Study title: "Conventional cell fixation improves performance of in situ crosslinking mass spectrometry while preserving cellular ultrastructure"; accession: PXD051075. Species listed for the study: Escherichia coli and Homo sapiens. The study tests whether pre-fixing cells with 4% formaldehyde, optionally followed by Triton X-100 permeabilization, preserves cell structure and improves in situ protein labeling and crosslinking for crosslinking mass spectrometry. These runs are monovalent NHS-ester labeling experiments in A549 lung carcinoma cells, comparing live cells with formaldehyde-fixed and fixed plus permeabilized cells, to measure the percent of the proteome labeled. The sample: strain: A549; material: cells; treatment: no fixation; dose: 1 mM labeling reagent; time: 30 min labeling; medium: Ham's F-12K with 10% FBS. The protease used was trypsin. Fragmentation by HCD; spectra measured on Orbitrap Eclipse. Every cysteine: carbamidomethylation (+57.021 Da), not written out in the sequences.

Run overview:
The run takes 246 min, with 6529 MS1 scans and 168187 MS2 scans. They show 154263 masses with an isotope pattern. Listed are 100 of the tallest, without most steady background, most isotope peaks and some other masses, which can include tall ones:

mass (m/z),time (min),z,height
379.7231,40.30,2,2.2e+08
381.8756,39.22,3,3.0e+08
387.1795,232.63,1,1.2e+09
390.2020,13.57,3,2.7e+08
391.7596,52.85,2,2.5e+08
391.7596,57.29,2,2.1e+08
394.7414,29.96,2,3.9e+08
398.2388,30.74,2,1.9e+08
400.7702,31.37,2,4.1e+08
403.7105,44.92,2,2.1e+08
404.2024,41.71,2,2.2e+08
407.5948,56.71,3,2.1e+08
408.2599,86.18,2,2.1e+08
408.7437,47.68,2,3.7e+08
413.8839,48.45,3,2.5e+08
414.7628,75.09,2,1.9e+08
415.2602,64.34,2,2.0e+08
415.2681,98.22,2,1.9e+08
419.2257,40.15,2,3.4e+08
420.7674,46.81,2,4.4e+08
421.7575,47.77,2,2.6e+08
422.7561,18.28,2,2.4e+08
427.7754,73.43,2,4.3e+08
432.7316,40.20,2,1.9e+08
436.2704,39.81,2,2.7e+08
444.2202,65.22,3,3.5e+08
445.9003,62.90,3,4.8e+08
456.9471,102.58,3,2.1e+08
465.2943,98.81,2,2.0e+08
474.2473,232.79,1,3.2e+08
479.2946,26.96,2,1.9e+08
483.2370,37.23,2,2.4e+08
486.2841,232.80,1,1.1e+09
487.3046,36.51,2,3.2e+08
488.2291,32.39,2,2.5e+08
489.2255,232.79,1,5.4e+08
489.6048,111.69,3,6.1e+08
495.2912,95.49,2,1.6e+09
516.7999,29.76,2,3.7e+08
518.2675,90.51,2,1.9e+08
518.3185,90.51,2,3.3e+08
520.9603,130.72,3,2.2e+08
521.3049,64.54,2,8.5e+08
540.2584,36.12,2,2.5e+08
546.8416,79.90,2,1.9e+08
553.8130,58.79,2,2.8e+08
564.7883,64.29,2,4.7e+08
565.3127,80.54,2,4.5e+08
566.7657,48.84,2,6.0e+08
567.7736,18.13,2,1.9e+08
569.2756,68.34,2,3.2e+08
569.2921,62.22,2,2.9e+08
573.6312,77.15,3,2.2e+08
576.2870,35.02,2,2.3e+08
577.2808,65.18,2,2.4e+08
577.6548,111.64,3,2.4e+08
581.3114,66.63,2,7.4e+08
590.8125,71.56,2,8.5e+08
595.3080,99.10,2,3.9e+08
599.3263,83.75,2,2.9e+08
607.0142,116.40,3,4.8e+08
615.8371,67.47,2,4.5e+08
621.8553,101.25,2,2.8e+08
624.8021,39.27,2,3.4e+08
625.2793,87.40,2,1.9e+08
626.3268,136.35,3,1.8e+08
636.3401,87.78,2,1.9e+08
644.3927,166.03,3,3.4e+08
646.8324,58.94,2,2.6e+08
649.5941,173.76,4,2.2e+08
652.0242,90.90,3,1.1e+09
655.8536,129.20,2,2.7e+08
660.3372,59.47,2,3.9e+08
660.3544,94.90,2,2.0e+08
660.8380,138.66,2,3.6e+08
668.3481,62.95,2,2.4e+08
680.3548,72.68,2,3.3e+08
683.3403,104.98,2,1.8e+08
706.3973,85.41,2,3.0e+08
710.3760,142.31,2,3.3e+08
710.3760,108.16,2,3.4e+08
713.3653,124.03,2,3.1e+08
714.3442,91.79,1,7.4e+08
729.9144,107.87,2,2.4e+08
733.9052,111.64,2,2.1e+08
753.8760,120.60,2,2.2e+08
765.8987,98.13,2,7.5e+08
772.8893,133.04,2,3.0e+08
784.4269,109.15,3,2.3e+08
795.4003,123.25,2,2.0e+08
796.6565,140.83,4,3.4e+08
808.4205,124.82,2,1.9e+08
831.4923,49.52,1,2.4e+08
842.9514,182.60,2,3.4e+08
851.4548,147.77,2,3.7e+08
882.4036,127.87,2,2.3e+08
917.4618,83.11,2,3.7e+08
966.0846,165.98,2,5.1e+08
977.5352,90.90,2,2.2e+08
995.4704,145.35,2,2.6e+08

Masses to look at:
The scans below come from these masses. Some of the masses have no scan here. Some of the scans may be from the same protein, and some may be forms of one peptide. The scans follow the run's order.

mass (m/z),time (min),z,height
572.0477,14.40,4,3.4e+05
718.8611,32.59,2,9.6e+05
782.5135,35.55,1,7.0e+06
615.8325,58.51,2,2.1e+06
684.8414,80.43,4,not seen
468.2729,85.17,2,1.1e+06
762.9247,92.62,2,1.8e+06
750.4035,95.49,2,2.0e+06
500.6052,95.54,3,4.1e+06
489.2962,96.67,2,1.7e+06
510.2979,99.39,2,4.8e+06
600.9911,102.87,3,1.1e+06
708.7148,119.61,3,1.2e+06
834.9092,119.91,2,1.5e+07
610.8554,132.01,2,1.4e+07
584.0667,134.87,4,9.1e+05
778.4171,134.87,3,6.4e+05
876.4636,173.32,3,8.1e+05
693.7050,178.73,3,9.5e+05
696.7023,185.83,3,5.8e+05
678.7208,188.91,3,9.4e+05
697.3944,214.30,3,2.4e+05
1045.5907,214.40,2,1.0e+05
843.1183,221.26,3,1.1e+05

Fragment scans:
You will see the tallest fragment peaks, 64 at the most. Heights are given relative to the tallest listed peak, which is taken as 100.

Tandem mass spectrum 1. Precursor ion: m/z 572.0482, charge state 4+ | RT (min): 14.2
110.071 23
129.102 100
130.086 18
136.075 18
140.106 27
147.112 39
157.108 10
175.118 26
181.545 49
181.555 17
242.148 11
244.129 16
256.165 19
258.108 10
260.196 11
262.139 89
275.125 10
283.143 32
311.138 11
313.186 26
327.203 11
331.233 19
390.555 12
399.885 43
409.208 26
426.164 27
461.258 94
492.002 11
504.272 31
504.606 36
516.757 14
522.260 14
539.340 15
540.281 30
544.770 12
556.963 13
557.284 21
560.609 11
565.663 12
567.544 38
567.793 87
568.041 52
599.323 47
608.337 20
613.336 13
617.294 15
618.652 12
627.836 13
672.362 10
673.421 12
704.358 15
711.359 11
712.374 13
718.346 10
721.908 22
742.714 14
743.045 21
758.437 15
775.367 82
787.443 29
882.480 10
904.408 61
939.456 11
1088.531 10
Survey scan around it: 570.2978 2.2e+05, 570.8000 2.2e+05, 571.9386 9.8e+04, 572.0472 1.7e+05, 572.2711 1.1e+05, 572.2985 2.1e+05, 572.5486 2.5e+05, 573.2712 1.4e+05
Peptide matches:
* RPRPPCAKPHK(+56.03)EGTGQQER (confidence 0.40)
* none of these (confidence 0.60)
From: La-related protein 1 (LARP1, Q6PKG0), if the peptide is right
Ion assignments:
110.071 23 Imm-H
129.102 100 unknown
130.086 18 unknown
136.075 18 unknown
140.106 27 unknown
147.112 39 unknown
157.108 10 y1-18
175.118 26 y1
181.545 49 unknown
181.555 17 unknown
242.148 11 unknown
244.129 16 unknown
256.165 19 unknown
258.108 10 unknown
260.196 11 unknown
262.139 89 unknown
275.125 10 unknown
283.143 32 unknown
311.138 11 unknown
313.186 26 unknown
327.203 11 unknown
331.233 19 unknown
390.555 12 unknown
399.885 43 b10(3+)
409.208 26 unknown
426.164 27 unknown
461.258 94 b11(3+)
492.002 11 unknown
504.272 31 b12(3+)
504.606 36 b12(3+)+i
516.757 14 unknown
522.260 14 unknown
539.340 15 unknown
540.281 30 unknown
544.770 12 y9(2+)
556.963 13 b14(3+)
557.284 21 unknown
560.609 11 unknown
565.663 12 unknown
567.544 38 prec-18(4+)
567.793 87 prec-17(4+)
568.041 52 prec-17(4+)+i
599.323 47 b10(2+)
608.337 20 unknown
613.336 13 unknown
617.294 15 y5
618.652 12 b16(3+)
627.836 13 unknown
672.362 10 unknown
673.421 12 unknown
704.358 15 b18(3+)
711.359 11 unknown
712.374 13 unknown
718.346 10 y6
721.908 22 unknown
742.714 14 unknown
743.045 21 unknown
758.437 15 unknown
775.367 82 y7
787.443 29 unknown
882.480 10 unknown
904.408 61 y8
939.456 11 unknown
1088.531 10 y9

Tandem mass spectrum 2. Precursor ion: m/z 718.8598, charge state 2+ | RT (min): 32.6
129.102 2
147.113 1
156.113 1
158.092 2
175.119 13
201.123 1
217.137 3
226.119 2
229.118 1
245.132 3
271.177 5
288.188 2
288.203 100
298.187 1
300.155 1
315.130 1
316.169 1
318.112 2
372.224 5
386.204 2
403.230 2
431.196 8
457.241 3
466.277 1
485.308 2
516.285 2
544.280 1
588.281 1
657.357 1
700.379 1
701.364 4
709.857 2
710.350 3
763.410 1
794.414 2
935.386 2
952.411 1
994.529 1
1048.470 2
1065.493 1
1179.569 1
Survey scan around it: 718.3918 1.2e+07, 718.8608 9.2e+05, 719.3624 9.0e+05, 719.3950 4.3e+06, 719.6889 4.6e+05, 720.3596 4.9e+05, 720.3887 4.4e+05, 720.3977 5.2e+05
Peptide matches:
* QDAQSLHGDIPQK (confidence 0.90)
From: Nucleolar RNA helicase 2 (DDX21, Q9NR30)
Ion assignments:
129.102 2 y1-18
147.113 1 y1
156.113 1 unknown
158.092 2 unknown
175.119 13 unknown
201.123 1 unknown
217.137 3 unknown
226.119 2 unknown
229.118 1 unknown
245.132 3 unknown
271.177 5 unknown
288.188 2 unknown
288.203 100 unknown
298.187 1 unknown
300.155 1 unknown
315.130 1 b3
316.169 1 unknown
318.112 2 unknown
372.224 5 y3
386.204 2 unknown
403.230 2 unknown
431.196 8 unknown
457.241 3 unknown
466.277 1 unknown
485.308 2 y4
516.285 2 unknown
544.280 1 unknown
588.281 1 unknown
657.357 1 y6
700.379 1 unknown
701.364 4 unknown
709.857 2 prec-18(2+)
710.350 3 prec-17(2+)
763.410 1 unknown
794.414 2 y7
935.386 2 b9-17
952.411 1 b9
994.529 1 y9
1048.470 2 b10-17
1065.493 1 b10
1179.569 1 unknown

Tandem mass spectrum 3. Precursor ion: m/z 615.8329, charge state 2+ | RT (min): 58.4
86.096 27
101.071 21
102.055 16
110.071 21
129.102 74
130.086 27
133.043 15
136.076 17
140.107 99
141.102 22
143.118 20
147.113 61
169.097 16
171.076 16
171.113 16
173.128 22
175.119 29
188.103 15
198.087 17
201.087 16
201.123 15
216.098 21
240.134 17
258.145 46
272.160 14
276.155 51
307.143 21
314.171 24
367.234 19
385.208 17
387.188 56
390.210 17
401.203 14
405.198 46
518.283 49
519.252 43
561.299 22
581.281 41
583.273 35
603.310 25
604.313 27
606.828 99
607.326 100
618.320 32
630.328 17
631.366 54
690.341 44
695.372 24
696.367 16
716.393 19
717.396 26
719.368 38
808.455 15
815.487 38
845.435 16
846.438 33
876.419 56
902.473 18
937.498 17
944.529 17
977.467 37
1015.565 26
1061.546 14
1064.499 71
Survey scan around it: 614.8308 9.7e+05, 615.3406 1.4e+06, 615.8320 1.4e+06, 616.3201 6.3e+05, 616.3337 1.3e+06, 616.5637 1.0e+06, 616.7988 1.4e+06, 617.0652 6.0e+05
Peptide matches:
* QSAEK(+56.03)LIEEK (confidence 0.90)
From: Nucleolar RNA helicase 2 (DDX21, Q9NR30)
Ion assignments:
86.096 27 Imm-L/I
101.071 21 a1
102.055 16 Imm-E
110.071 21 unknown
129.102 74 y1-18
130.086 27 y1-17
133.043 15 unknown
136.076 17 unknown
140.107 99 unknown
141.102 22 unknown
143.118 20 unknown
147.113 61 y1
169.097 16 unknown
171.076 16 unknown
171.113 16 unknown
173.128 22 unknown
175.119 29 unknown
188.103 15 a2
198.087 17 b2-18
201.087 16 internal AE
201.123 15 unknown
216.098 21 b2
240.134 17 unknown
258.145 46 y2-18
272.160 14 unknown
276.155 51 y2
307.143 21 unknown
314.171 24 internal EK(+56.03)
367.234 19 unknown
385.208 17 internal AEK(+56.03)
387.188 56 y3-18
390.210 17 unknown
401.203 14 unknown
405.198 46 y3
518.283 49 y4
519.252 43 unknown
561.299 22 unknown
581.281 41 unknown
583.273 35 b5-17
603.310 25 unknown
604.313 27 unknown
606.828 99 prec-18(2+)
607.326 100 prec-18(2+)+i
618.320 32 unknown
630.328 17 unknown
631.366 54 y5
690.341 44 unknown
695.372 24 b6-18
696.367 16 unknown
716.393 19 unknown
717.396 26 unknown
719.368 38 unknown
808.455 15 b7-18
815.487 38 y6
845.435 16 unknown
846.438 33 unknown
876.419 56 unknown
902.473 18 unknown
937.498 17 b8-18
944.529 17 y7
977.467 37 unknown
1015.565 26 y8
1061.546 14 unknown
1064.499 71 unknown

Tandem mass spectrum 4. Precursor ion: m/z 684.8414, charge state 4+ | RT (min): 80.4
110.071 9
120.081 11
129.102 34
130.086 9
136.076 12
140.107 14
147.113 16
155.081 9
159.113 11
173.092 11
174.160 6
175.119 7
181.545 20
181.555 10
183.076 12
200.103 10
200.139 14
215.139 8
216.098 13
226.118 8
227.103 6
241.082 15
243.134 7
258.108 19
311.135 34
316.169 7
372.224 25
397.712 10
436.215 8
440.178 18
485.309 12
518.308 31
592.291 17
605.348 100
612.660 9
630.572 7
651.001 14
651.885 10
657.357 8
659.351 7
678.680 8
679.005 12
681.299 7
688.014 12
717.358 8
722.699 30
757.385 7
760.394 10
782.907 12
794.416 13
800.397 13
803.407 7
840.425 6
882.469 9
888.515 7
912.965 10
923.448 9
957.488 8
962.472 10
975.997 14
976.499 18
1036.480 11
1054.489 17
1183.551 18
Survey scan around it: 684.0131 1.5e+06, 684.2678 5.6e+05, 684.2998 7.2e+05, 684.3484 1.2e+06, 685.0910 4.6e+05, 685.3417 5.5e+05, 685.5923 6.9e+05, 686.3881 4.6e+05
Relative to scan 2, this peptide measures about 1299.63 Da heavier. Recurring here: that scan's y1, y3, y4, y6 and y7.
Peptide matches:
* EAQELSQN(+0.98)SAIKQDAQSLHGDIPQK (confidence 0.85)
* none of these (confidence 0.15)
From: Nucleolar RNA helicase 2 (DDX21, Q9NR30)
Ion assignments:
110.071 9 Imm-H
120.081 11 unknown
129.102 34 y1-18
130.086 9 y1-17
136.076 12 unknown
140.107 14 unknown
147.113 16 y1
155.081 9 unknown
159.113 11 unknown
173.092 11 a2
174.160 6 unknown
175.119 7 unknown
181.545 20 unknown
181.555 10 unknown
183.076 12 b2-18
200.103 10 unknown
200.139 14 unknown
215.139 8 unknown
216.098 13 unknown
226.118 8 unknown
227.103 6 unknown
241.082 15 unknown
243.134 7 unknown
258.108 19 unknown
311.135 34 b3-18
316.169 7 unknown
372.224 25 y3
397.712 10 y7(2+)
436.215 8 unknown
440.178 18 b4-18
485.309 12 y4
518.308 31 unknown
592.291 17 unknown
605.348 100 unknown
612.660 9 y17(3+)
630.572 7 unknown
651.001 14 y18(3+)
651.885 10 unknown
657.357 8 y6
659.351 7 unknown
678.680 8 unknown
679.005 12 unknown
681.299 7 unknown
688.014 12 unknown
717.358 8 unknown
722.699 30 y20(3+)
757.385 7 unknown
760.394 10 y21(3+)
782.907 12 y14(2+)
794.416 13 y7
800.397 13 unknown
803.407 7 y22(3+)
840.425 6 unknown
882.469 9 unknown
888.515 7 unknown
912.965 10 unknown
923.448 9 unknown
957.488 8 unknown
962.472 10 unknown
975.997 14 y18(2+)
976.499 18 y18(2+)+i
1036.480 11 unknown
1054.489 17 unknown
1183.551 18 unknown

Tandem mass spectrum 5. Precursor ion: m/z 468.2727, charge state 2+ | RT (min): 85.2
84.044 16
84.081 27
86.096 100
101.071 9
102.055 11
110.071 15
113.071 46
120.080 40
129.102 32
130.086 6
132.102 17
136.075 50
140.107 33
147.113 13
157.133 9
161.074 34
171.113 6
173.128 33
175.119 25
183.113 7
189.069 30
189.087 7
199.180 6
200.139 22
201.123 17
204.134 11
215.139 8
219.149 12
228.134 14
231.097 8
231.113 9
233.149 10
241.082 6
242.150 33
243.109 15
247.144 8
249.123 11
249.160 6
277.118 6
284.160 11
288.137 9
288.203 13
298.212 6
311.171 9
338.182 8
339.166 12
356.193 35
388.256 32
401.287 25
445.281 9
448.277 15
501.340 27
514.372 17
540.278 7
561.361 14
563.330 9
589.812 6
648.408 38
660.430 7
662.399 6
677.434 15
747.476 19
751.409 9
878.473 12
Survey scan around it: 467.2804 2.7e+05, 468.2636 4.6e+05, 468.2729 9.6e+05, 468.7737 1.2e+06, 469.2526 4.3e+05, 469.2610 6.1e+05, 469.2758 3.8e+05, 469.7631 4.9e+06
Peptide matches:
* GMVFLK(+56.03)GK (confidence 0.90)
From: Nucleolar RNA helicase 2 (DDX21, Q9NR30)
Ion assignments:
84.044 16 unknown
84.081 27 Imm-K-17
86.096 100 Imm-L/I
101.071 9 unknown
102.055 11 unknown
110.071 15 unknown
113.071 46 unknown
120.080 40 Imm-F
129.102 32 y1-18
130.086 6 y1-17
132.102 17 unknown
136.075 50 unknown
140.107 33 unknown
147.113 13 y1
157.133 9 unknown
161.074 34 a2
171.113 6 unknown
173.128 33 unknown
175.119 25 unknown
183.113 7 unknown
189.069 30 b2
189.087 7 unknown
199.180 6 unknown
200.139 22 unknown
201.123 17 unknown
204.134 11 y2
215.139 8 unknown
219.149 12 unknown
228.134 14 unknown
231.097 8 unknown
231.113 9 unknown
233.149 10 unknown
241.082 6 unknown
242.150 33 unknown
243.109 15 unknown
247.144 8 unknown
249.123 11 unknown
249.160 6 unknown
277.118 6 unknown
284.160 11 unknown
288.137 9 b3
288.203 13 unknown
298.212 6 unknown
311.171 9 unknown
338.182 8 unknown
339.166 12 unknown
356.193 35 unknown
388.256 32 y3
401.287 25 unknown
445.281 9 internal FLK(+56.03)
448.277 15 unknown
501.340 27 y4
514.372 17 unknown
540.278 7 unknown
561.361 14 unknown
563.330 9 unknown
589.812 6 unknown
648.408 38 y5
660.430 7 unknown
662.399 6 unknown
677.434 15 unknown
747.476 19 y6
751.409 9 unknown
878.473 12 unknown

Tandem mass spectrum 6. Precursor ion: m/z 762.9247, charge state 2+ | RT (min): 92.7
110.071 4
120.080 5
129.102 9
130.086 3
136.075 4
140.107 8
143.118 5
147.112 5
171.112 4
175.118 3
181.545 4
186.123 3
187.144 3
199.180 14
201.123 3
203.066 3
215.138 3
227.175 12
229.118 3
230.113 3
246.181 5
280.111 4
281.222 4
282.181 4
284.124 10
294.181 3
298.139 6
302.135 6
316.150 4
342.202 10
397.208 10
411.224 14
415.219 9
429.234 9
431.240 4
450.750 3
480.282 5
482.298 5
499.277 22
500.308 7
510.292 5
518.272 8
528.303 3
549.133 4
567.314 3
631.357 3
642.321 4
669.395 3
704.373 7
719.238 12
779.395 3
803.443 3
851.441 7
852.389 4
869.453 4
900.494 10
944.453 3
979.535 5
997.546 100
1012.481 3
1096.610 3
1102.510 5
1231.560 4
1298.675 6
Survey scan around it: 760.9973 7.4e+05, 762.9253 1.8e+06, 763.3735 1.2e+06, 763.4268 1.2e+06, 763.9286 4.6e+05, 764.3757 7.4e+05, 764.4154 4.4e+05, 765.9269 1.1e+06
Peptide matches:
* LLDSVPPTAISHFK (confidence 0.99)
From: Nucleolar RNA helicase 2 (DDX21, Q9NR30)
Ion assignments:
110.071 4 Imm-H
120.080 5 Imm-F
129.102 9 y1-18
130.086 3 y1-17
136.075 4 unknown
140.107 8 unknown
143.118 5 unknown
147.112 5 y1
171.112 4 unknown
175.118 3 unknown
181.545 4 unknown
186.123 3 unknown
187.144 3 unknown
199.180 14 a2
201.123 3 internal IS
203.066 3 internal DS
215.138 3 unknown
227.175 12 b2
229.118 3 internal LD
230.113 3 unknown
246.181 5 unknown
280.111 4 unknown
281.222 4 unknown
282.181 4 unknown
284.124 10 internal DSV-18
294.181 3 y2
298.139 6 internal LDS-18
302.135 6 internal DSV
316.150 4 internal LDS
342.202 10 b3
397.208 10 unknown
411.224 14 b4-18
415.219 9 internal LDSV
429.234 9 b4
431.240 4 y3
450.750 3 y8(2+)
480.282 5 internal PPTAI
482.298 5 unknown
499.277 22 y9(2+)
500.308 7 a5
510.292 5 b5-18
518.272 8 y4
528.303 3 b5
549.133 4 unknown
567.314 3 internal PPTAIS
631.357 3 y5
642.321 4 unknown
669.395 3 unknown
704.373 7 unknown
719.238 12 unknown
779.395 3 unknown
803.443 3 y7
851.441 7 unknown
852.389 4 unknown
869.453 4 unknown
900.494 10 y8
944.453 3 unknown
979.535 5 y9-18
997.546 100 y9
1012.481 3 unknown
1096.610 3 y10
1102.510 5 unknown
1231.560 4 unknown
1298.675 6 y12

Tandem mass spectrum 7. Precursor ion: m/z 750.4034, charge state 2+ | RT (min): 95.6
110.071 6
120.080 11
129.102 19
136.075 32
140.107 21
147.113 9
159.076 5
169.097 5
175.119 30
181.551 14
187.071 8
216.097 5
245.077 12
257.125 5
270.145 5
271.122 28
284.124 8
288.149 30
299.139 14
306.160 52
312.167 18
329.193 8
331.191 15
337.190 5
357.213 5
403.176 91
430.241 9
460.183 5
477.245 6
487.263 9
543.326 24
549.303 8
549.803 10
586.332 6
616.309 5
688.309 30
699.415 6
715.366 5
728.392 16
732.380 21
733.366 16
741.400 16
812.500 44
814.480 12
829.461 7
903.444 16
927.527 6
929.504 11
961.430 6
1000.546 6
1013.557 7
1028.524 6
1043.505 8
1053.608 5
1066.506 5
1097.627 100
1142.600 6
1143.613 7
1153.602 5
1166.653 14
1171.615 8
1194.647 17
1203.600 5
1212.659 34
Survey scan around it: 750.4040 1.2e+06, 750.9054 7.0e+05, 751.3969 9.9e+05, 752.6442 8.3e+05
Peptide matches:
* MRN(+0.98)GIDILVGTPGR (confidence 0.99)
From: Nucleolar RNA helicase 2 (DDX21, Q9NR30)
Ion assignments:
110.071 6 unknown
120.080 11 unknown
129.102 19 unknown
136.075 32 unknown
140.107 21 unknown
147.113 9 unknown
159.076 5 internal GT
169.097 5 unknown
175.119 30 y1
181.551 14 unknown
187.071 8 unknown
216.097 5 unknown
245.077 12 unknown
257.125 5 unknown
270.145 5 unknown
271.122 28 b2-17
284.124 8 unknown
288.149 30 b2
299.139 14 unknown
306.160 52 unknown
312.167 18 y3-17
329.193 8 y3
331.191 15 unknown
337.190 5 unknown
357.213 5 unknown
403.176 91 b3
430.241 9 y4
460.183 5 unknown
477.245 6 unknown
487.263 9 y5
543.326 24 unknown
549.303 8 unknown
549.803 10 unknown
586.332 6 y6
616.309 5 unknown
688.309 30 b6
699.415 6 y7
715.366 5 unknown
728.392 16 unknown
732.380 21 unknown
733.366 16 unknown
741.400 16 prec-18(2+)
812.500 44 y8
814.480 12 unknown
829.461 7 unknown
903.444 16 unknown
927.527 6 y9
929.504 11 unknown
961.430 6 unknown
1000.546 6 unknown
1013.557 7 unknown
1028.524 6 unknown
1043.505 8 unknown
1053.608 5 unknown
1066.506 5 unknown
1097.627 100 y11
1142.600 6 unknown
1143.613 7 a11
1153.602 5 b11-18
1166.653 14 unknown
1171.615 8 b11
1194.647 17 y12-18
1203.600 5 unknown
1212.659 34 y12

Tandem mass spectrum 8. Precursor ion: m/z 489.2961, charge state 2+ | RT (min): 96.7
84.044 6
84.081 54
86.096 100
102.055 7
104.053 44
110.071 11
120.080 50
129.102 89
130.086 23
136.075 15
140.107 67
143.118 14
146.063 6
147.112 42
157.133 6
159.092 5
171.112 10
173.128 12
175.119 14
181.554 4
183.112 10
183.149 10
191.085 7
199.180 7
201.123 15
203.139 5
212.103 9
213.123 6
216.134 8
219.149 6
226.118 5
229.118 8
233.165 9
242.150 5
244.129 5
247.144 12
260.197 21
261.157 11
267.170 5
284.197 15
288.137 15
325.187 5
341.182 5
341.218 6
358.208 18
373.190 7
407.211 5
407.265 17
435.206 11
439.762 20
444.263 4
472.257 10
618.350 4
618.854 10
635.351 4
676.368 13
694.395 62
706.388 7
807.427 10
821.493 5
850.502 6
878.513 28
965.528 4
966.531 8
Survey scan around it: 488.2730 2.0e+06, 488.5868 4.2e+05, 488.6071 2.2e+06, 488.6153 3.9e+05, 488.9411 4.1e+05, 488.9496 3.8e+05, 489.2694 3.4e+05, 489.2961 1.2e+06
Peptide matches:
* VK(+56.03)GMVFLK (confidence 0.90)
From: Nucleolar RNA helicase 2 (DDX21, Q9NR30)
Ion assignments:
84.044 6 unknown
84.081 54 Imm-K-17
86.096 100 Imm-L/I
102.055 7 unknown
104.053 44 Imm-M
110.071 11 unknown
120.080 50 Imm-F
129.102 89 y1-18
130.086 23 y1-17
136.075 15 unknown
140.107 67 unknown
143.118 14 unknown
146.063 6 unknown
147.112 42 y1
157.133 6 unknown
159.092 5 unknown
171.112 10 unknown
173.128 12 unknown
175.119 14 unknown
181.554 4 unknown
183.112 10 unknown
183.149 10 unknown
191.085 7 unknown
199.180 7 unknown
201.123 15 unknown
203.139 5 unknown
212.103 9 unknown
213.123 6 unknown
216.134 8 unknown
219.149 6 internal VF-28
226.118 5 unknown
229.118 8 unknown
233.165 9 unknown
242.150 5 internal K(+56.03)G
244.129 5 unknown
247.144 12 internal VF
260.197 21 y2
261.157 11 unknown
267.170 5 b2-17
284.197 15 b2
288.137 15 internal GMV
325.187 5 unknown
341.182 5 unknown
341.218 6 b3
358.208 18 unknown
373.190 7 internal K(+56.03)GM
407.211 5 unknown
407.265 17 y3
435.206 11 internal GMVF
439.762 20 y7(2+)
444.263 4 a4
472.257 10 b4
618.350 4 unknown
618.854 10 unknown
635.351 4 unknown
676.368 13 unknown
694.395 62 y6
706.388 7 unknown
807.427 10 unknown
821.493 5 unknown
850.502 6 unknown
878.513 28 y7
965.528 4 unknown
966.531 8 unknown

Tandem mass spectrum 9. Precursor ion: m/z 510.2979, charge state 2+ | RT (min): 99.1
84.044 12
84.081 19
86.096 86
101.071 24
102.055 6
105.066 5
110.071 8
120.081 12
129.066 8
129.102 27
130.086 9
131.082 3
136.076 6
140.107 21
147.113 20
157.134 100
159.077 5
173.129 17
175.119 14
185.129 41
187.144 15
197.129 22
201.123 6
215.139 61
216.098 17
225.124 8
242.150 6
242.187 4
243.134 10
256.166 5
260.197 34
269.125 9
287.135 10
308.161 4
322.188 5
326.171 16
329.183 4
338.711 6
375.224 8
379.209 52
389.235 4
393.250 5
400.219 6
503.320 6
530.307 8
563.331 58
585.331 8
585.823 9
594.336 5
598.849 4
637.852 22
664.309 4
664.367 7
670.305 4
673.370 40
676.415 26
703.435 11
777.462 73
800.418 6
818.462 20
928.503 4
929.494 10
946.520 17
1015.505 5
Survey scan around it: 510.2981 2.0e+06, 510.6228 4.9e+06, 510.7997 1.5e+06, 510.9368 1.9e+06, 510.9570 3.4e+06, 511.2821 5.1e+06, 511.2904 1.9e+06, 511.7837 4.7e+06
Peptide matches:
* EITLK(+56.03)GFR (confidence 0.90)
From: Nucleolar RNA helicase 2 (DDX21, Q9NR30) (or a close relative)
Ion assignments:
84.044 12 Imm-E-18
84.081 19 unknown
86.096 86 Imm-L/I
101.071 24 unknown
102.055 6 a1
105.066 5 unknown
110.071 8 unknown
120.081 12 Imm-F
129.066 8 unknown
129.102 27 unknown
130.086 9 unknown
131.082 3 unknown
136.076 6 unknown
140.107 21 unknown
147.113 20 unknown
157.134 100 unknown
159.077 5 unknown
173.129 17 unknown
175.119 14 y1
185.129 41 unknown
187.144 15 unknown
197.129 22 unknown
201.123 6 unknown
215.139 61 a2
216.098 17 unknown
225.124 8 b2-18
242.150 6 unknown
242.187 4 unknown
243.134 10 b2
256.166 5 unknown
260.197 34 unknown
269.125 9 unknown
287.135 10 unknown
308.161 4 unknown
322.188 5 y2
326.171 16 b3-18
329.183 4 unknown
338.711 6 y5(2+)
375.224 8 unknown
379.209 52 y3
389.235 4 y6(2+)
393.250 5 unknown
400.219 6 unknown
503.320 6 unknown
530.307 8 unknown
563.331 58 y4
585.331 8 unknown
585.823 9 unknown
594.336 5 unknown
598.849 4 unknown
637.852 22 unknown
664.309 4 unknown
664.367 7 unknown
670.305 4 unknown
673.370 40 unknown
676.415 26 y5
703.435 11 unknown
777.462 73 y6
800.418 6 unknown
818.462 20 unknown
928.503 4 unknown
929.494 10 unknown
946.520 17 unknown
1015.505 5 unknown

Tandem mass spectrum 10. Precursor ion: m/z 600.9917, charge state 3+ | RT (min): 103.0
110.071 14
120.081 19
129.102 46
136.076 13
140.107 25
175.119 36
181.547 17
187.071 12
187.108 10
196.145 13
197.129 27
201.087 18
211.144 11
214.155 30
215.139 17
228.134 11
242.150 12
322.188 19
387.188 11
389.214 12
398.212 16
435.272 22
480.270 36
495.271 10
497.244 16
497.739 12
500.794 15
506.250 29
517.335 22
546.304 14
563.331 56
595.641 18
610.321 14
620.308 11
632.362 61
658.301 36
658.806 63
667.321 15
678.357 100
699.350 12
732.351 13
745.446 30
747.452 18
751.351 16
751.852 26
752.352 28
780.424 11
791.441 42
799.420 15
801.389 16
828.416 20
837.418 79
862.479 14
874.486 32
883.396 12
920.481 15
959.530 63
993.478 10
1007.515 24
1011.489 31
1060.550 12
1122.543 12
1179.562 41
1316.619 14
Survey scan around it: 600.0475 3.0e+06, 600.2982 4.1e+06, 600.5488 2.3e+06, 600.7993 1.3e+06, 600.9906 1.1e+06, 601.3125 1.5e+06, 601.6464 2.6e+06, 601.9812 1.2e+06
Peptide matches:
* ELKEQLGEEIDSK(+56.03)VK (confidence 0.35)
* none of these (confidence 0.65)
From: Nucleolar RNA helicase 2 (DDX21, Q9NR30), if the peptide is right
Ion assignments:
110.071 14 unknown
120.081 19 unknown
129.102 46 y1-18
136.076 13 unknown
140.107 25 unknown
175.119 36 unknown
181.547 17 unknown
187.071 12 unknown
187.108 10 unknown
196.145 13 unknown
197.129 27 unknown
201.087 18 unknown
211.144 11 unknown
214.155 30 unknown
215.139 17 a2
228.134 11 unknown
242.150 12 unknown
322.188 19 unknown
387.188 11 unknown
389.214 12 unknown
398.212 16 unknown
435.272 22 unknown
480.270 36 unknown
495.271 10 unknown
497.244 16 unknown
497.739 12 unknown
500.794 15 unknown
506.250 29 unknown
517.335 22 y4
546.304 14 unknown
563.331 56 unknown
595.641 18 unknown
610.321 14 b5-18
620.308 11 unknown
632.362 61 y5
658.301 36 unknown
658.806 63 unknown
667.321 15 unknown
678.357 100 unknown
699.350 12 unknown
732.351 13 unknown
745.446 30 y6
747.452 18 unknown
751.351 16 unknown
751.852 26 unknown
752.352 28 unknown
780.424 11 b7-18
791.441 42 unknown
799.420 15 unknown
801.389 16 unknown
828.416 20 unknown
837.418 79 unknown
862.479 14 unknown
874.486 32 y7
883.396 12 unknown
920.481 15 unknown
959.530 63 unknown
993.478 10 unknown
1007.515 24 unknown
1011.489 31 unknown
1060.550 12 y9
1122.543 12 unknown
1179.562 41 unknown
1316.619 14 unknown

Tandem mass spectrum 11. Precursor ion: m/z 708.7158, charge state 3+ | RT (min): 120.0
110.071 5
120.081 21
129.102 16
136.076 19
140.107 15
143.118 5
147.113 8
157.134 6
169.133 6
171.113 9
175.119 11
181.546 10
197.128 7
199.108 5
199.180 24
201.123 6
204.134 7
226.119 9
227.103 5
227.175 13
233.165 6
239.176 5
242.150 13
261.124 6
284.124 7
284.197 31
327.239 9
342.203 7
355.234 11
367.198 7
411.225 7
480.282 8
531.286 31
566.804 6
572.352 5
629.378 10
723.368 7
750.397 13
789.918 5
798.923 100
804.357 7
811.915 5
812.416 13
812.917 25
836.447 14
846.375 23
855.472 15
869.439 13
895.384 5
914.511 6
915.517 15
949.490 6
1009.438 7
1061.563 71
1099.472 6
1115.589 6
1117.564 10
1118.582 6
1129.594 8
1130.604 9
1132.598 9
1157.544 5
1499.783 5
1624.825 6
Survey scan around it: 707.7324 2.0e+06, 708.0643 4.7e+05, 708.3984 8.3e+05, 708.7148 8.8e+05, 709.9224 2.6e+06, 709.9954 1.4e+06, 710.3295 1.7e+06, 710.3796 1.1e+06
Peptide matches:
* LLDSVPPTAISHFK(+56.03)QSAEK (confidence 0.35)
* none of these (confidence 0.65)
From: Nucleolar RNA helicase 2 (DDX21, Q9NR30), if the peptide is right
Ion assignments:
110.071 5 Imm-H
120.081 21 Imm-F
129.102 16 y1-18
136.076 19 unknown
140.107 15 unknown
143.118 5 unknown
147.113 8 y1
157.134 6 unknown
169.133 6 unknown
171.113 9 unknown
175.119 11 unknown
181.546 10 unknown
197.128 7 unknown
199.108 5 unknown
199.180 24 a2
201.123 6 unknown
204.134 7 unknown
226.119 9 unknown
227.103 5 unknown
227.175 13 b2
233.165 6 unknown
239.176 5 unknown
242.150 13 unknown
261.124 6 unknown
284.124 7 unknown
284.197 31 unknown
327.239 9 unknown
342.203 7 b3
355.234 11 unknown
367.198 7 internal PPTA
411.225 7 b4-18
480.282 8 internal PPTAI
531.286 31 unknown
566.804 6 unknown
572.352 5 unknown
629.378 10 unknown
723.368 7 unknown
750.397 13 y13(2+)
789.918 5 y14-18(2+)
798.923 100 y14(2+)
804.357 7 unknown
811.915 5 unknown
812.416 13 unknown
812.917 25 unknown
836.447 14 unknown
846.375 23 unknown
855.472 15 unknown
869.439 13 unknown
895.384 5 unknown
914.511 6 unknown
915.517 15 unknown
949.490 6 y17(2+)
1009.438 7 unknown
1061.563 71 unknown
1099.472 6 unknown
1115.589 6 unknown
1117.564 10 y9
1118.582 6 unknown
1129.594 8 unknown
1130.604 9 unknown
1132.598 9 unknown
1157.544 5 unknown
1499.783 5 y13
1624.825 6 unknown

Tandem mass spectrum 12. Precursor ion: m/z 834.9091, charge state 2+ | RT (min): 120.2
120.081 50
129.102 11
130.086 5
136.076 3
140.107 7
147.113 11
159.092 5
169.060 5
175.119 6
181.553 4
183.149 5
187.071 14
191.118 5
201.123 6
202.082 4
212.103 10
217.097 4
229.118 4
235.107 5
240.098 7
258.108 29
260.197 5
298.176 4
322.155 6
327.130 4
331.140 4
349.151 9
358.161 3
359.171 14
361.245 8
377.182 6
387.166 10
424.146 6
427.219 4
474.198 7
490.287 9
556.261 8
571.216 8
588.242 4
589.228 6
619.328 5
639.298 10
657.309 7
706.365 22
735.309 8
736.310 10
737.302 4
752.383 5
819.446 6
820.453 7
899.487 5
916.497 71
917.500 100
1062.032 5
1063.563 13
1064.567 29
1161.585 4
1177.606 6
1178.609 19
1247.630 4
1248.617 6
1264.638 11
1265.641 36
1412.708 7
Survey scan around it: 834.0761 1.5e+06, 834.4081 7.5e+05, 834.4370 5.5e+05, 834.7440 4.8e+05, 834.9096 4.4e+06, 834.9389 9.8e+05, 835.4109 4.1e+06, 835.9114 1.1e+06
Peptide matches:
* EGAFSNFPISEETIK (confidence 0.99)
From: Nucleolar RNA helicase 2 (DDX21, Q9NR30) (or a close relative)
Ion assignments:
120.081 50 Imm-F
129.102 11 y1-18
130.086 5 y1-17
136.076 3 unknown
140.107 7 unknown
147.113 11 y1
159.092 5 unknown
169.060 5 b2-18
175.119 6 unknown
181.553 4 unknown
183.149 5 unknown
187.071 14 b2
191.118 5 unknown
201.123 6 internal IS
202.082 4 internal SN
212.103 10 unknown
217.097 4 internal FS-18
229.118 4 unknown
235.107 5 internal FS
240.098 7 b3-18
258.108 29 b3
260.197 5 y2
298.176 4 internal PIS
322.155 6 unknown
327.130 4 unknown
331.140 4 internal FSN-18
349.151 9 internal FSN
358.161 3 unknown
359.171 14 internal NFP
361.245 8 y3
377.182 6 unknown
387.166 10 b4-18
424.146 6 unknown
427.219 4 internal PISE
474.198 7 b5-18
490.287 9 y4
556.261 8 internal PISEE
571.216 8 unknown
588.242 4 b6-18
589.228 6 b6-17
619.328 5 y5
639.298 10 unknown
657.309 7 internal PISEET
706.365 22 y6
735.309 8 b7-18
736.310 10 unknown
737.302 4 unknown
752.383 5 unknown
819.446 6 y7
820.453 7 unknown
899.487 5 unknown
916.497 71 y8
917.500 100 unknown
1062.032 5 unknown
1063.563 13 y9
1064.567 29 unknown
1161.585 4 unknown
1177.606 6 y10
1178.609 19 unknown
1247.630 4 unknown
1248.617 6 unknown
1264.638 11 y11
1265.641 36 unknown
1412.708 7 unknown

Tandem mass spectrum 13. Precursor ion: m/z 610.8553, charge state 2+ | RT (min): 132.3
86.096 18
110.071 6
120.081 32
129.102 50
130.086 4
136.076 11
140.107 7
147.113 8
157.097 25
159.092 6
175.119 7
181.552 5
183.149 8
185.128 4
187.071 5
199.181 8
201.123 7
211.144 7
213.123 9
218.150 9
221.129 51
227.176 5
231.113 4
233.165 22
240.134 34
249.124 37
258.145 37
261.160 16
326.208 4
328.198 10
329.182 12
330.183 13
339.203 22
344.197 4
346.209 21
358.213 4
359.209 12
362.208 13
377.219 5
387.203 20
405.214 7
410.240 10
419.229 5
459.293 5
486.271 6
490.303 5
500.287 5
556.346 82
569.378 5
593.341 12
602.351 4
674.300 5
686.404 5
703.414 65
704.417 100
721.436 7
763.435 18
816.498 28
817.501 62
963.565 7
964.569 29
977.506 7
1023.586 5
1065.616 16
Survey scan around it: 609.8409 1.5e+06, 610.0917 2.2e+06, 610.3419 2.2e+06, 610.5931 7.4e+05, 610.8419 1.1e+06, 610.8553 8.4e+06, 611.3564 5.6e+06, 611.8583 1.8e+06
Peptide matches:
* GVTFLFPIQAK (confidence 0.99)
From: Nucleolar RNA helicase 2 (DDX21, Q9NR30)
Ion assignments:
86.096 18 Imm-L/I
110.071 6 unknown
120.081 32 Imm-F
129.102 50 a2
130.086 4 y1-17
136.076 11 unknown
140.107 7 unknown
147.113 8 y1
157.097 25 b2
159.092 6 unknown
175.119 7 unknown
181.552 5 unknown
183.149 8 internal PI-28
185.128 4 unknown
187.071 5 unknown
199.181 8 unknown
201.123 7 y2-17
211.144 7 internal PI
213.123 9 unknown
218.150 9 y2
221.129 51 internal TF-28
227.176 5 unknown
231.113 4 internal TF-18
233.165 22 internal FL-28
240.134 34 b3-18
249.124 37 internal TF
258.145 37 b3
261.160 16 internal FL
326.208 4 unknown
328.198 10 y3-18
329.182 12 y3-17
330.183 13 unknown
339.203 22 internal PIQ
344.197 4 internal TFL-18
346.209 21 y3
358.213 4 internal LFP
359.209 12 unknown
362.208 13 internal TFL
377.219 5 a4
387.203 20 b4-18
405.214 7 b4
410.240 10 internal PIQA
419.229 5 unknown
459.293 5 y4
486.271 6 internal FPIQ
490.303 5 unknown
500.287 5 b5-18
556.346 82 y5
569.378 5 unknown
593.341 12 unknown
602.351 4 unknown
674.300 5 unknown
686.404 5 unknown
703.414 65 y6
704.417 100 unknown
721.436 7 unknown
763.435 18 unknown
816.498 28 y7
817.501 62 unknown
963.565 7 y8
964.569 29 unknown
977.506 7 unknown
1023.586 5 unknown
1065.616 16 unknown

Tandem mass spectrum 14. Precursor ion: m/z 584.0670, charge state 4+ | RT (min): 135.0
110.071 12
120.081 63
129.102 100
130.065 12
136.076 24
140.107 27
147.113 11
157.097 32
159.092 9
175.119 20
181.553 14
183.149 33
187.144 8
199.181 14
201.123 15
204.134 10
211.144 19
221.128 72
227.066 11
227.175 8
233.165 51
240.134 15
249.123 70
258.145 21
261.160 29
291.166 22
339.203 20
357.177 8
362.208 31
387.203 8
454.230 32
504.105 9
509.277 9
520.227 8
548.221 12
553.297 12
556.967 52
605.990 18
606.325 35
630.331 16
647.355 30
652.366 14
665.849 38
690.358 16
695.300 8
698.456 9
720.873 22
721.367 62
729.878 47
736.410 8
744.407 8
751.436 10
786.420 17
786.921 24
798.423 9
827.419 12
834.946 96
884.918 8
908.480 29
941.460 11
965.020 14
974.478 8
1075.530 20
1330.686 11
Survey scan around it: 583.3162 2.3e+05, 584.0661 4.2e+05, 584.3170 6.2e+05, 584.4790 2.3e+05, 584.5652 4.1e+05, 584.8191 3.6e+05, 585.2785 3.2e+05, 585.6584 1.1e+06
Against scan 13, the neutral mass is about 1112.54 Da heavier. Shared peaks include that scan's b2, b3 and y1. Shifted by that mass: scan 13's y2 to 1330.69 (y11 here).
Peptide matches:
* GVTFLFPIQAK(+56.03)TFHHVYSGK (confidence 0.90)
From: Nucleolar RNA helicase 2 (DDX21, Q9NR30)
Ion assignments:
110.071 12 Imm-H
120.081 63 Imm-F
129.102 100 a2
130.065 12 unknown
136.076 24 Imm-Y
140.107 27 unknown
147.113 11 y1
157.097 32 b2
159.092 9 unknown
175.119 20 unknown
181.553 14 unknown
183.149 33 internal PI-28
187.144 8 unknown
199.181 14 unknown
201.123 15 internal VT
204.134 10 y2
211.144 19 internal PI
221.128 72 internal TF-28
227.066 11 unknown
227.175 8 unknown
233.165 51 internal FL-28
240.134 15 b3-18
249.123 70 internal TF
258.145 21 b3
261.160 29 internal FL
291.166 22 y3
339.203 20 internal PIQ
357.177 8 unknown
362.208 31 internal TFL
387.203 8 b4-18
454.230 32 y4
504.105 9 unknown
509.277 9 internal TFLF
520.227 8 unknown
548.221 12 unknown
553.297 12 y5
556.967 52 y14(3+)
605.990 18 y15(3+)
606.325 35 y15(3+)+i
630.331 16 y10(2+)
647.355 30 b6-18
652.366 14 unknown
665.849 38 y11(2+)
690.358 16 y6
695.300 8 unknown
698.456 9 unknown
720.873 22 y12-18(2+)
721.367 62 y12-17(2+)
729.878 47 y12(2+)
736.410 8 unknown
744.407 8 b7-18
751.436 10 unknown
786.420 17 y13(2+)
786.921 24 y13(2+)+i
798.423 9 unknown
827.419 12 y7
834.946 96 y14(2+)
884.918 8 unknown
908.480 29 y15(2+)
941.460 11 unknown
965.020 14 y16(2+)
974.478 8 y8
1075.530 20 y9
1330.686 11 y11

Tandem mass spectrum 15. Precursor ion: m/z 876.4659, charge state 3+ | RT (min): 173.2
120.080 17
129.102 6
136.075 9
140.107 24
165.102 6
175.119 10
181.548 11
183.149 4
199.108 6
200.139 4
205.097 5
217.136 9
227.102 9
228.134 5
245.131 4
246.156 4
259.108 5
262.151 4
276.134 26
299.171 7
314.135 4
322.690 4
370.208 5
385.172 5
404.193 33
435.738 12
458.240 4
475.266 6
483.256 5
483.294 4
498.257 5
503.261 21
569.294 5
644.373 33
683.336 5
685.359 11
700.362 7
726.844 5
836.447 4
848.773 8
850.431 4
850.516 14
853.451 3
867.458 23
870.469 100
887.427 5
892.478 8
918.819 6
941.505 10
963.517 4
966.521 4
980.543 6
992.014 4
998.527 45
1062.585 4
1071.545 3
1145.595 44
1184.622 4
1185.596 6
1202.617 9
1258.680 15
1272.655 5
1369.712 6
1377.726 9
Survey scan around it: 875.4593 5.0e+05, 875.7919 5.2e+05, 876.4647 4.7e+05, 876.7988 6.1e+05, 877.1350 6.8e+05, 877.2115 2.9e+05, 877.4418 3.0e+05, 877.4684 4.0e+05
Peptide matches:
* FQQVPTDALANK(+56.03)LFGAPEPSTIAR (confidence 0.90)
From: La-related protein 1 (LARP1, Q6PKG0)
Ion assignments:
120.080 17 Imm-F
129.102 6 unknown
136.075 9 unknown
140.107 24 unknown
165.102 6 unknown
175.119 10 y1
181.548 11 unknown
183.149 4 unknown
199.108 6 internal PT
200.139 4 internal QV-28
205.097 5 internal FG
217.136 9 unknown
227.102 9 internal PE
228.134 5 internal QV
245.131 4 unknown
246.156 4 y2
259.108 5 b2-17
262.151 4 unknown
276.134 26 b2
299.171 7 internal NK(+56.03)
314.135 4 internal PTD
322.690 4 y6(2+)
370.208 5 internal ANK(+56.03)
385.172 5 internal PTDA
404.193 33 b3
435.738 12 y8(2+)
458.240 4 unknown
475.266 6 a4
483.256 5 unknown
483.294 4 internal LANK(+56.03)
498.257 5 internal PTDAL
503.261 21 b4
569.294 5 internal PTDALA
644.373 33 y6
683.336 5 unknown
685.359 11 b12(2+)
700.362 7 unknown
726.844 5 unknown
836.447 4 unknown
848.773 8 unknown
850.431 4 unknown
850.516 14 unknown
853.451 3 unknown
867.458 23 unknown
870.469 100 y8
887.427 5 b8
892.478 8 unknown
918.819 6 unknown
941.505 10 y9
963.517 4 unknown
966.521 4 unknown
980.543 6 unknown
992.014 4 unknown
998.527 45 y10
1062.585 4 unknown
1071.545 3 b10
1145.595 44 y11
1184.622 4 unknown
1185.596 6 b11
1202.617 9 unknown
1258.680 15 y12
1272.655 5 unknown
1369.712 6 b12
1377.726 9 unknown

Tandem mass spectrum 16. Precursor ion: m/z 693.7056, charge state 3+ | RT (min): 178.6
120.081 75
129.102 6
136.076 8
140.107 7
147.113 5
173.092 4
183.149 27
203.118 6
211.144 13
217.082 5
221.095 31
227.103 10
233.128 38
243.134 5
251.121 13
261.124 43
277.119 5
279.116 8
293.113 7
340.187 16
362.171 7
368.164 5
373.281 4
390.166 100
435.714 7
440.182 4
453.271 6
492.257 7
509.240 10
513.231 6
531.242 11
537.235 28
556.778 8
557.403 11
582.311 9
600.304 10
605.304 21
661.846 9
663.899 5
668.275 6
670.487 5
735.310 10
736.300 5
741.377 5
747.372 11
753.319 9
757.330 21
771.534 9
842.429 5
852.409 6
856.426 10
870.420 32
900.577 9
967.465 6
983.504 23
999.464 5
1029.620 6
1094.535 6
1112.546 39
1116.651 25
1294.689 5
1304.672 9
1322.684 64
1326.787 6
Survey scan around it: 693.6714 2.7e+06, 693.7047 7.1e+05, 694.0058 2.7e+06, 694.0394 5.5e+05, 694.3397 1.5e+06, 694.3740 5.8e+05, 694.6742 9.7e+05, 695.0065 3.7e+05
Against scan 12, the neutral mass is about 410.29 Da heavier. Shared peaks include scan 12's y1. Moved by the same mass: that scan's y2 to 670.49 (y5 here), y3 to 771.53 (y6 here), y4 to 900.58 (y7 here), y5 to 1029.62 (y8 here), y6 to 1116.65 (y9 here).
Peptide matches:
* EGAFSNFPISEETIK(+56.03)LLK (confidence 0.75)
* none of these (confidence 0.25)
From: Nucleolar RNA helicase 2 (DDX21, Q9NR30) (or a close relative), if the peptide is right
Ion assignments:
120.081 75 Imm-F
129.102 6 y1-18
136.076 8 unknown
140.107 7 unknown
147.113 5 y1
173.092 4 unknown
183.149 27 unknown
203.118 6 unknown
211.144 13 unknown
217.082 5 unknown
221.095 31 unknown
227.103 10 unknown
233.128 38 unknown
243.134 5 unknown
251.121 13 unknown
261.124 43 unknown
277.119 5 unknown
279.116 8 unknown
293.113 7 unknown
340.187 16 unknown
362.171 7 unknown
368.164 5 unknown
373.281 4 y3
390.166 100 unknown
435.714 7 unknown
440.182 4 unknown
453.271 6 unknown
492.257 7 unknown
509.240 10 unknown
513.231 6 unknown
531.242 11 unknown
537.235 28 unknown
556.778 8 unknown
557.403 11 y4
582.311 9 unknown
600.304 10 unknown
605.304 21 unknown
661.846 9 unknown
663.899 5 y11(2+)
668.275 6 unknown
670.487 5 y5
735.310 10 b7-18
736.300 5 b7-17
741.377 5 unknown
747.372 11 unknown
753.319 9 b7
757.330 21 unknown
771.534 9 y6
842.429 5 unknown
852.409 6 unknown
856.426 10 unknown
870.420 32 unknown
900.577 9 y7
967.465 6 unknown
983.504 23 unknown
999.464 5 unknown
1029.620 6 y8
1094.535 6 unknown
1112.546 39 unknown
1116.651 25 y9
1294.689 5 unknown
1304.672 9 unknown
1322.684 64 unknown
1326.787 6 y11

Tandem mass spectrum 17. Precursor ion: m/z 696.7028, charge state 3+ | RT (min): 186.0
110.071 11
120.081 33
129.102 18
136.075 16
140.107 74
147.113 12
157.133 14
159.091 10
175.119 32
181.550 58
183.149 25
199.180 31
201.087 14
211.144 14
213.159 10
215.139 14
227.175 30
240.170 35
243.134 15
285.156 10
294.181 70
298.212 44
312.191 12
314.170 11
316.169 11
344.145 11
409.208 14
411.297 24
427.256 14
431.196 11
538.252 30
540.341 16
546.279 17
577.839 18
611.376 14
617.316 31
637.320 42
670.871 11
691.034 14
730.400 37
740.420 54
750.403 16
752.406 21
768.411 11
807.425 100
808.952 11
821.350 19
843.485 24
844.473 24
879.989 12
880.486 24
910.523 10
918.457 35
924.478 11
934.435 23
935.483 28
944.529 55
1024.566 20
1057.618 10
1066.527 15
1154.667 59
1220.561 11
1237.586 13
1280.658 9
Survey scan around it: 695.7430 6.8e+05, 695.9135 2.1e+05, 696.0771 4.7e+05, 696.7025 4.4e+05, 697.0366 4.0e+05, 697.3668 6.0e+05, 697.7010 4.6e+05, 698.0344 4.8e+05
Peptide matches:
* K(+56.03)MDADGFLPITLIASFHR (confidence 0.80)
* none of these (confidence 0.20)
From: La-related protein 1 (LARP1, Q6PKG0), if the peptide is right
Ion assignments:
110.071 11 Imm-H
120.081 33 Imm-F
129.102 18 unknown
136.075 16 unknown
140.107 74 unknown
147.113 12 unknown
157.133 14 a1
159.091 10 unknown
175.119 32 y1
181.550 58 unknown
183.149 25 unknown
199.180 31 unknown
201.087 14 unknown
211.144 14 unknown
213.159 10 unknown
215.139 14 unknown
227.175 30 unknown
240.170 35 unknown
243.134 15 unknown
285.156 10 unknown
294.181 70 internal PIT-18
298.212 44 internal LIA
312.191 12 internal PIT
314.170 11 unknown
316.169 11 b2
344.145 11 unknown
409.208 14 unknown
411.297 24 unknown
427.256 14 unknown
431.196 11 b3
538.252 30 unknown
540.341 16 unknown
546.279 17 y4
577.839 18 y10(2+)
611.376 14 unknown
617.316 31 y5
637.320 42 unknown
670.871 11 unknown
691.034 14 prec-17(3+)
730.400 37 y6
740.420 54 unknown
750.403 16 unknown
752.406 21 unknown
768.411 11 unknown
807.425 100 unknown
808.952 11 unknown
821.350 19 b7
843.485 24 y7
844.473 24 unknown
879.989 12 unknown
880.486 24 unknown
910.523 10 unknown
918.457 35 unknown
924.478 11 unknown
934.435 23 b8
935.483 28 unknown
944.529 55 y8
1024.566 20 unknown
1057.618 10 y9
1066.527 15 unknown
1154.667 59 y10
1220.561 11 unknown
1237.586 13 unknown
1280.658 9 unknown

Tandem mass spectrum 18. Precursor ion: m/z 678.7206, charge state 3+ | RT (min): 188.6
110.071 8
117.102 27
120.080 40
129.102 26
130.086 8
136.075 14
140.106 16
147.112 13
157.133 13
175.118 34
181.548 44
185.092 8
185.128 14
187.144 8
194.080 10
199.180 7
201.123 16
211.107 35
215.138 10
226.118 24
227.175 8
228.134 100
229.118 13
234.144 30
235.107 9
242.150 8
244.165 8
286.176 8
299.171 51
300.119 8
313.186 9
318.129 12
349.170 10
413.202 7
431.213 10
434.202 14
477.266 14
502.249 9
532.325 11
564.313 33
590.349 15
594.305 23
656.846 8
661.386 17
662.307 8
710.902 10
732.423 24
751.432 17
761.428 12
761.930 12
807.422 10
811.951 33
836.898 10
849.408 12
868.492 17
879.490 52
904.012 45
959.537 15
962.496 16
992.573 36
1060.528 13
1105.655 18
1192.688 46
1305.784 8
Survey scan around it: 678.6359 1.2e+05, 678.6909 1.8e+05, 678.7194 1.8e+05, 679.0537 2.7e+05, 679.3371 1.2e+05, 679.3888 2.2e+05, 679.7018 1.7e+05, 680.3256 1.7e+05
Peptide matches:
* VQALTTDISLIFAALKDSK (confidence 0.99)
From: La-related protein 1 (LARP1, Q6PKG0)
Ion assignments:
110.071 8 unknown
117.102 27 unknown
120.080 40 Imm-F
129.102 26 y1-18
130.086 8 y1-17
136.075 14 unknown
140.106 16 unknown
147.112 13 y1
157.133 13 internal AL-28
175.118 34 unknown
181.548 44 unknown
185.092 8 unknown
185.128 14 internal AL
187.144 8 internal LT-28
194.080 10 unknown
199.180 7 internal LI-28
201.123 16 internal IS
211.107 35 b2-17
215.138 10 internal LT
226.118 24 unknown
227.175 8 internal LI
228.134 100 b2
229.118 13 internal DI
234.144 30 y2
235.107 9 unknown
242.150 8 unknown
244.165 8 unknown
286.176 8 internal ALT
299.171 51 b3
300.119 8 internal TTD-18
313.186 9 internal QAL
318.129 12 internal TTD
349.170 10 y3
413.202 7 unknown
431.213 10 internal LTTD
434.202 14 unknown
477.266 14 y4
502.249 9 unknown
532.325 11 unknown
564.313 33 unknown
590.349 15 y5
594.305 23 unknown
656.846 8 unknown
661.386 17 y6
662.307 8 unknown
710.902 10 y13(2+)
732.423 24 y7
751.432 17 unknown
761.428 12 y14(2+)
761.930 12 y14(2+)+i
807.422 10 unknown
811.951 33 y15(2+)
836.898 10 unknown
849.408 12 unknown
868.492 17 y16(2+)
879.490 52 y8
904.012 45 y17(2+)
959.537 15 unknown
962.496 16 unknown
992.573 36 y9
1060.528 13 unknown
1105.655 18 y10
1192.688 46 y11
1305.784 8 y12

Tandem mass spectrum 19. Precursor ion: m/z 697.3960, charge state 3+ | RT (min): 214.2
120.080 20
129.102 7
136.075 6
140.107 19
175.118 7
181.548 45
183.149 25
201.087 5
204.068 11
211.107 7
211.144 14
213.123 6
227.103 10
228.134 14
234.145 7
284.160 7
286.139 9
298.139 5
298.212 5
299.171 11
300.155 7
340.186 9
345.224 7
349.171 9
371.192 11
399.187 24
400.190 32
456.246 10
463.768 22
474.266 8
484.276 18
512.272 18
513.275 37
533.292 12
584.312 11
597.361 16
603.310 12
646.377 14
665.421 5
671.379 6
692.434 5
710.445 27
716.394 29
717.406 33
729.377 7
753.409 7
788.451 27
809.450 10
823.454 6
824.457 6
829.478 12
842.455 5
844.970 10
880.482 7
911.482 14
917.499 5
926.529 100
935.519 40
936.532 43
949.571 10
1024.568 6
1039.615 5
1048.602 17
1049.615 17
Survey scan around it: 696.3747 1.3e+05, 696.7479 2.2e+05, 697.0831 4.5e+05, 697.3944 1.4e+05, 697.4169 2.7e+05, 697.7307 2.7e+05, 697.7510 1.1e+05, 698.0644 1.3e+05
Relative to scan 18, the neutral mass is about 56.03 Da heavier. Recurring here: that scan's b2, b3, y2 and y3. Shifted by that mass: scan 18's y4 to 533.29, y5 to 646.38, y7 to 788.45, y8 to 935.52, y9 to 1048.60.
Peptide matches:
* VQALTTDISLIFAALK(+56.03)DSK (confidence 0.90)
From: La-related protein 1 (LARP1, Q6PKG0)
Ion assignments:
120.080 20 Imm-F
129.102 7 y1-18
136.075 6 unknown
140.107 19 unknown
175.118 7 unknown
181.548 45 unknown
183.149 25 unknown
201.087 5 unknown
204.068 11 unknown
211.107 7 b2-17
211.144 14 unknown
213.123 6 unknown
227.103 10 unknown
228.134 14 b2
234.145 7 y2
284.160 7 unknown
286.139 9 unknown
298.139 5 unknown
298.212 5 unknown
299.171 11 b3
300.155 7 unknown
340.186 9 unknown
345.224 7 unknown
349.171 9 y3
371.192 11 unknown
399.187 24 unknown
400.190 32 unknown
456.246 10 unknown
463.768 22 unknown
474.266 8 unknown
484.276 18 internal ALK(+56.03)D
512.272 18 unknown
513.275 37 unknown
533.292 12 y4
584.312 11 unknown
597.361 16 unknown
603.310 12 unknown
646.377 14 y5
665.421 5 unknown
671.379 6 unknown
692.434 5 unknown
710.445 27 unknown
716.394 29 unknown
717.406 33 unknown
729.377 7 b7
753.409 7 unknown
788.451 27 y7
809.450 10 unknown
823.454 6 unknown
824.457 6 b8-18
829.478 12 unknown
842.455 5 b8
844.970 10 unknown
880.482 7 unknown
911.482 14 b9-18
917.499 5 unknown
926.529 100 unknown
935.519 40 y8
936.532 43 unknown
949.571 10 unknown
1024.568 6 b10-18
1039.615 5 unknown
1048.602 17 y9
1049.615 17 unknown

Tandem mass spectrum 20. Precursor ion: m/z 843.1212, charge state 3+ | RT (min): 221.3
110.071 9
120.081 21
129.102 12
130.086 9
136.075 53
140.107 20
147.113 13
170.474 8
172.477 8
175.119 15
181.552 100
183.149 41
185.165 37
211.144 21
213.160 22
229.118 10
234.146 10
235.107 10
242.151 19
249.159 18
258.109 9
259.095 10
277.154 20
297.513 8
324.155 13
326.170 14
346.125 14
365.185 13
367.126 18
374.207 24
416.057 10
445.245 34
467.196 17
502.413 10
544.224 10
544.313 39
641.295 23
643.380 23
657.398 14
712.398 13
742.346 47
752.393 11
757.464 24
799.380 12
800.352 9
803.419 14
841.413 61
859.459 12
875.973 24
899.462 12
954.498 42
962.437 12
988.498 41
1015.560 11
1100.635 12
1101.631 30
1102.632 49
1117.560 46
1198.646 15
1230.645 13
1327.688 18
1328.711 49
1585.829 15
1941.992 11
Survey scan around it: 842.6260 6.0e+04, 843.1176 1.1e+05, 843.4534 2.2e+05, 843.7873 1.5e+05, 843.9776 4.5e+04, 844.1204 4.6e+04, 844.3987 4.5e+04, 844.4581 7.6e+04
Peptide matches:
* LVPLYAVVSEEPIYIVTEFMSK (confidence 0.99)
From: Tyrosine-protein kinase Yes (YES1, P07947)
Ion assignments:
110.071 9 unknown
120.081 21 Imm-F
129.102 12 y1-18
130.086 9 y1-17
136.075 53 Imm-Y
140.107 20 unknown
147.113 13 y1
170.474 8 unknown
172.477 8 unknown
175.119 15 unknown
181.552 100 unknown
183.149 41 unknown
185.165 37 a2
211.144 21 unknown
213.160 22 b2
229.118 10 unknown
234.146 10 y2
235.107 10 unknown
242.151 19 unknown
249.159 18 unknown
258.109 9 unknown
259.095 10 unknown
277.154 20 unknown
297.513 8 unknown
324.155 13 unknown
326.170 14 unknown
346.125 14 internal SEE
365.185 13 y3
367.126 18 unknown
374.207 24 internal PLY
416.057 10 unknown
445.245 34 internal PLYA
467.196 17 unknown
502.413 10 unknown
544.224 10 unknown
544.313 39 internal PLYAV
641.295 23 y5
643.380 23 internal PLYAVV
657.398 14 b6
712.398 13 unknown
742.346 47 y6
752.393 11 unknown
757.464 24 unknown
799.380 12 unknown
800.352 9 unknown
803.419 14 unknown
841.413 61 y7
859.459 12 unknown
875.973 24 unknown
899.462 12 unknown
954.498 42 y8
962.437 12 unknown
988.498 41 unknown
1015.560 11 unknown
1100.635 12 unknown
1101.631 30 unknown
1102.632 49 unknown
1117.560 46 y9
1198.646 15 unknown
1230.645 13 y10
1327.688 18 y11
1328.711 49 unknown
1585.829 15 unknown
1941.992 11 y17

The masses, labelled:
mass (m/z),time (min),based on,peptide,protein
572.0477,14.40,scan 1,RPRPPCAKPHK(+56.03)EGTGQQER (only a guess),"LARP1, if the peptide is right"
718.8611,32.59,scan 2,QDAQSLHGDIPQK,DDX21
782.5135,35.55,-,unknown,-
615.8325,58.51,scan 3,QSAEK(+56.03)LIEEK,DDX21
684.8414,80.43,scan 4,EAQELSQN(+0.98)SAIKQDAQSLHGDIPQK,DDX21
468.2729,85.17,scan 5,GMVFLK(+56.03)GK,DDX21
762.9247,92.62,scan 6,LLDSVPPTAISHFK,DDX21
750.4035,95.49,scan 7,MRN(+0.98)GIDILVGTPGR,DDX21
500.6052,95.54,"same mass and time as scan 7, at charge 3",MRN(+0.98)GIDILVGTPGR,DDX21
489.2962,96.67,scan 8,VK(+56.03)GMVFLK,DDX21
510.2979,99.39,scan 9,EITLK(+56.03)GFR,DDX21 (or a close relative)
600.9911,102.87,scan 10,ELKEQLGEEIDSK(+56.03)VK (only a guess),"DDX21, if the peptide is right"
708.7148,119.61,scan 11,LLDSVPPTAISHFK(+56.03)QSAEK (only a guess),"DDX21, if the peptide is right"
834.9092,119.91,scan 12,EGAFSNFPISEETIK,DDX21 (or a close relative)
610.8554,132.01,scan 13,GVTFLFPIQAK,DDX21
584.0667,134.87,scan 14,GVTFLFPIQAK(+56.03)TFHHVYSGK,DDX21
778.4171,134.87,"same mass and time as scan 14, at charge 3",GVTFLFPIQAK(+56.03)TFHHVYSGK,DDX21
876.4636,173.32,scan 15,FQQVPTDALANK(+56.03)LFGAPEPSTIAR,LARP1
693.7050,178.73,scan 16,EGAFSNFPISEETIK(+56.03)LLK (uncertain),"DDX21 (or a close relative), if the peptide is right"
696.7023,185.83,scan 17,K(+56.03)MDADGFLPITLIASFHR (uncertain),"LARP1, if the peptide is right"
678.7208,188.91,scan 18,VQALTTDISLIFAALKDSK,LARP1
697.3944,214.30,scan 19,VQALTTDISLIFAALK(+56.03)DSK,LARP1
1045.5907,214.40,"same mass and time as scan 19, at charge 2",VQALTTDISLIFAALK(+56.03)DSK,LARP1
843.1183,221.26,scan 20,LVPLYAVVSEEPIYIVTEFMSK,YES1

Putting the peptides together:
- Scans 2, 3, 4, 5, 6, 7, 8, 9, 12, 13 and 14: 11 peptides of Nucleolar RNA helicase 2 (DDX21, Q9NR30). These scans cover residues 185-199, 205-224, 305-318, 450-474, 477-484, 582-605 and 669-678 of its 783 residues. 2 of the peptides could also come from a close relative. Scans 10, 11 and 16 may belong here too.
- Scans 15, 18 and 19: 2 peptides of La-related protein 1 (LARP1, Q6PKG0). These scans cover residues 447-465 and 742-765 of its 1096 residues. Scans 1 and 17 may belong here too.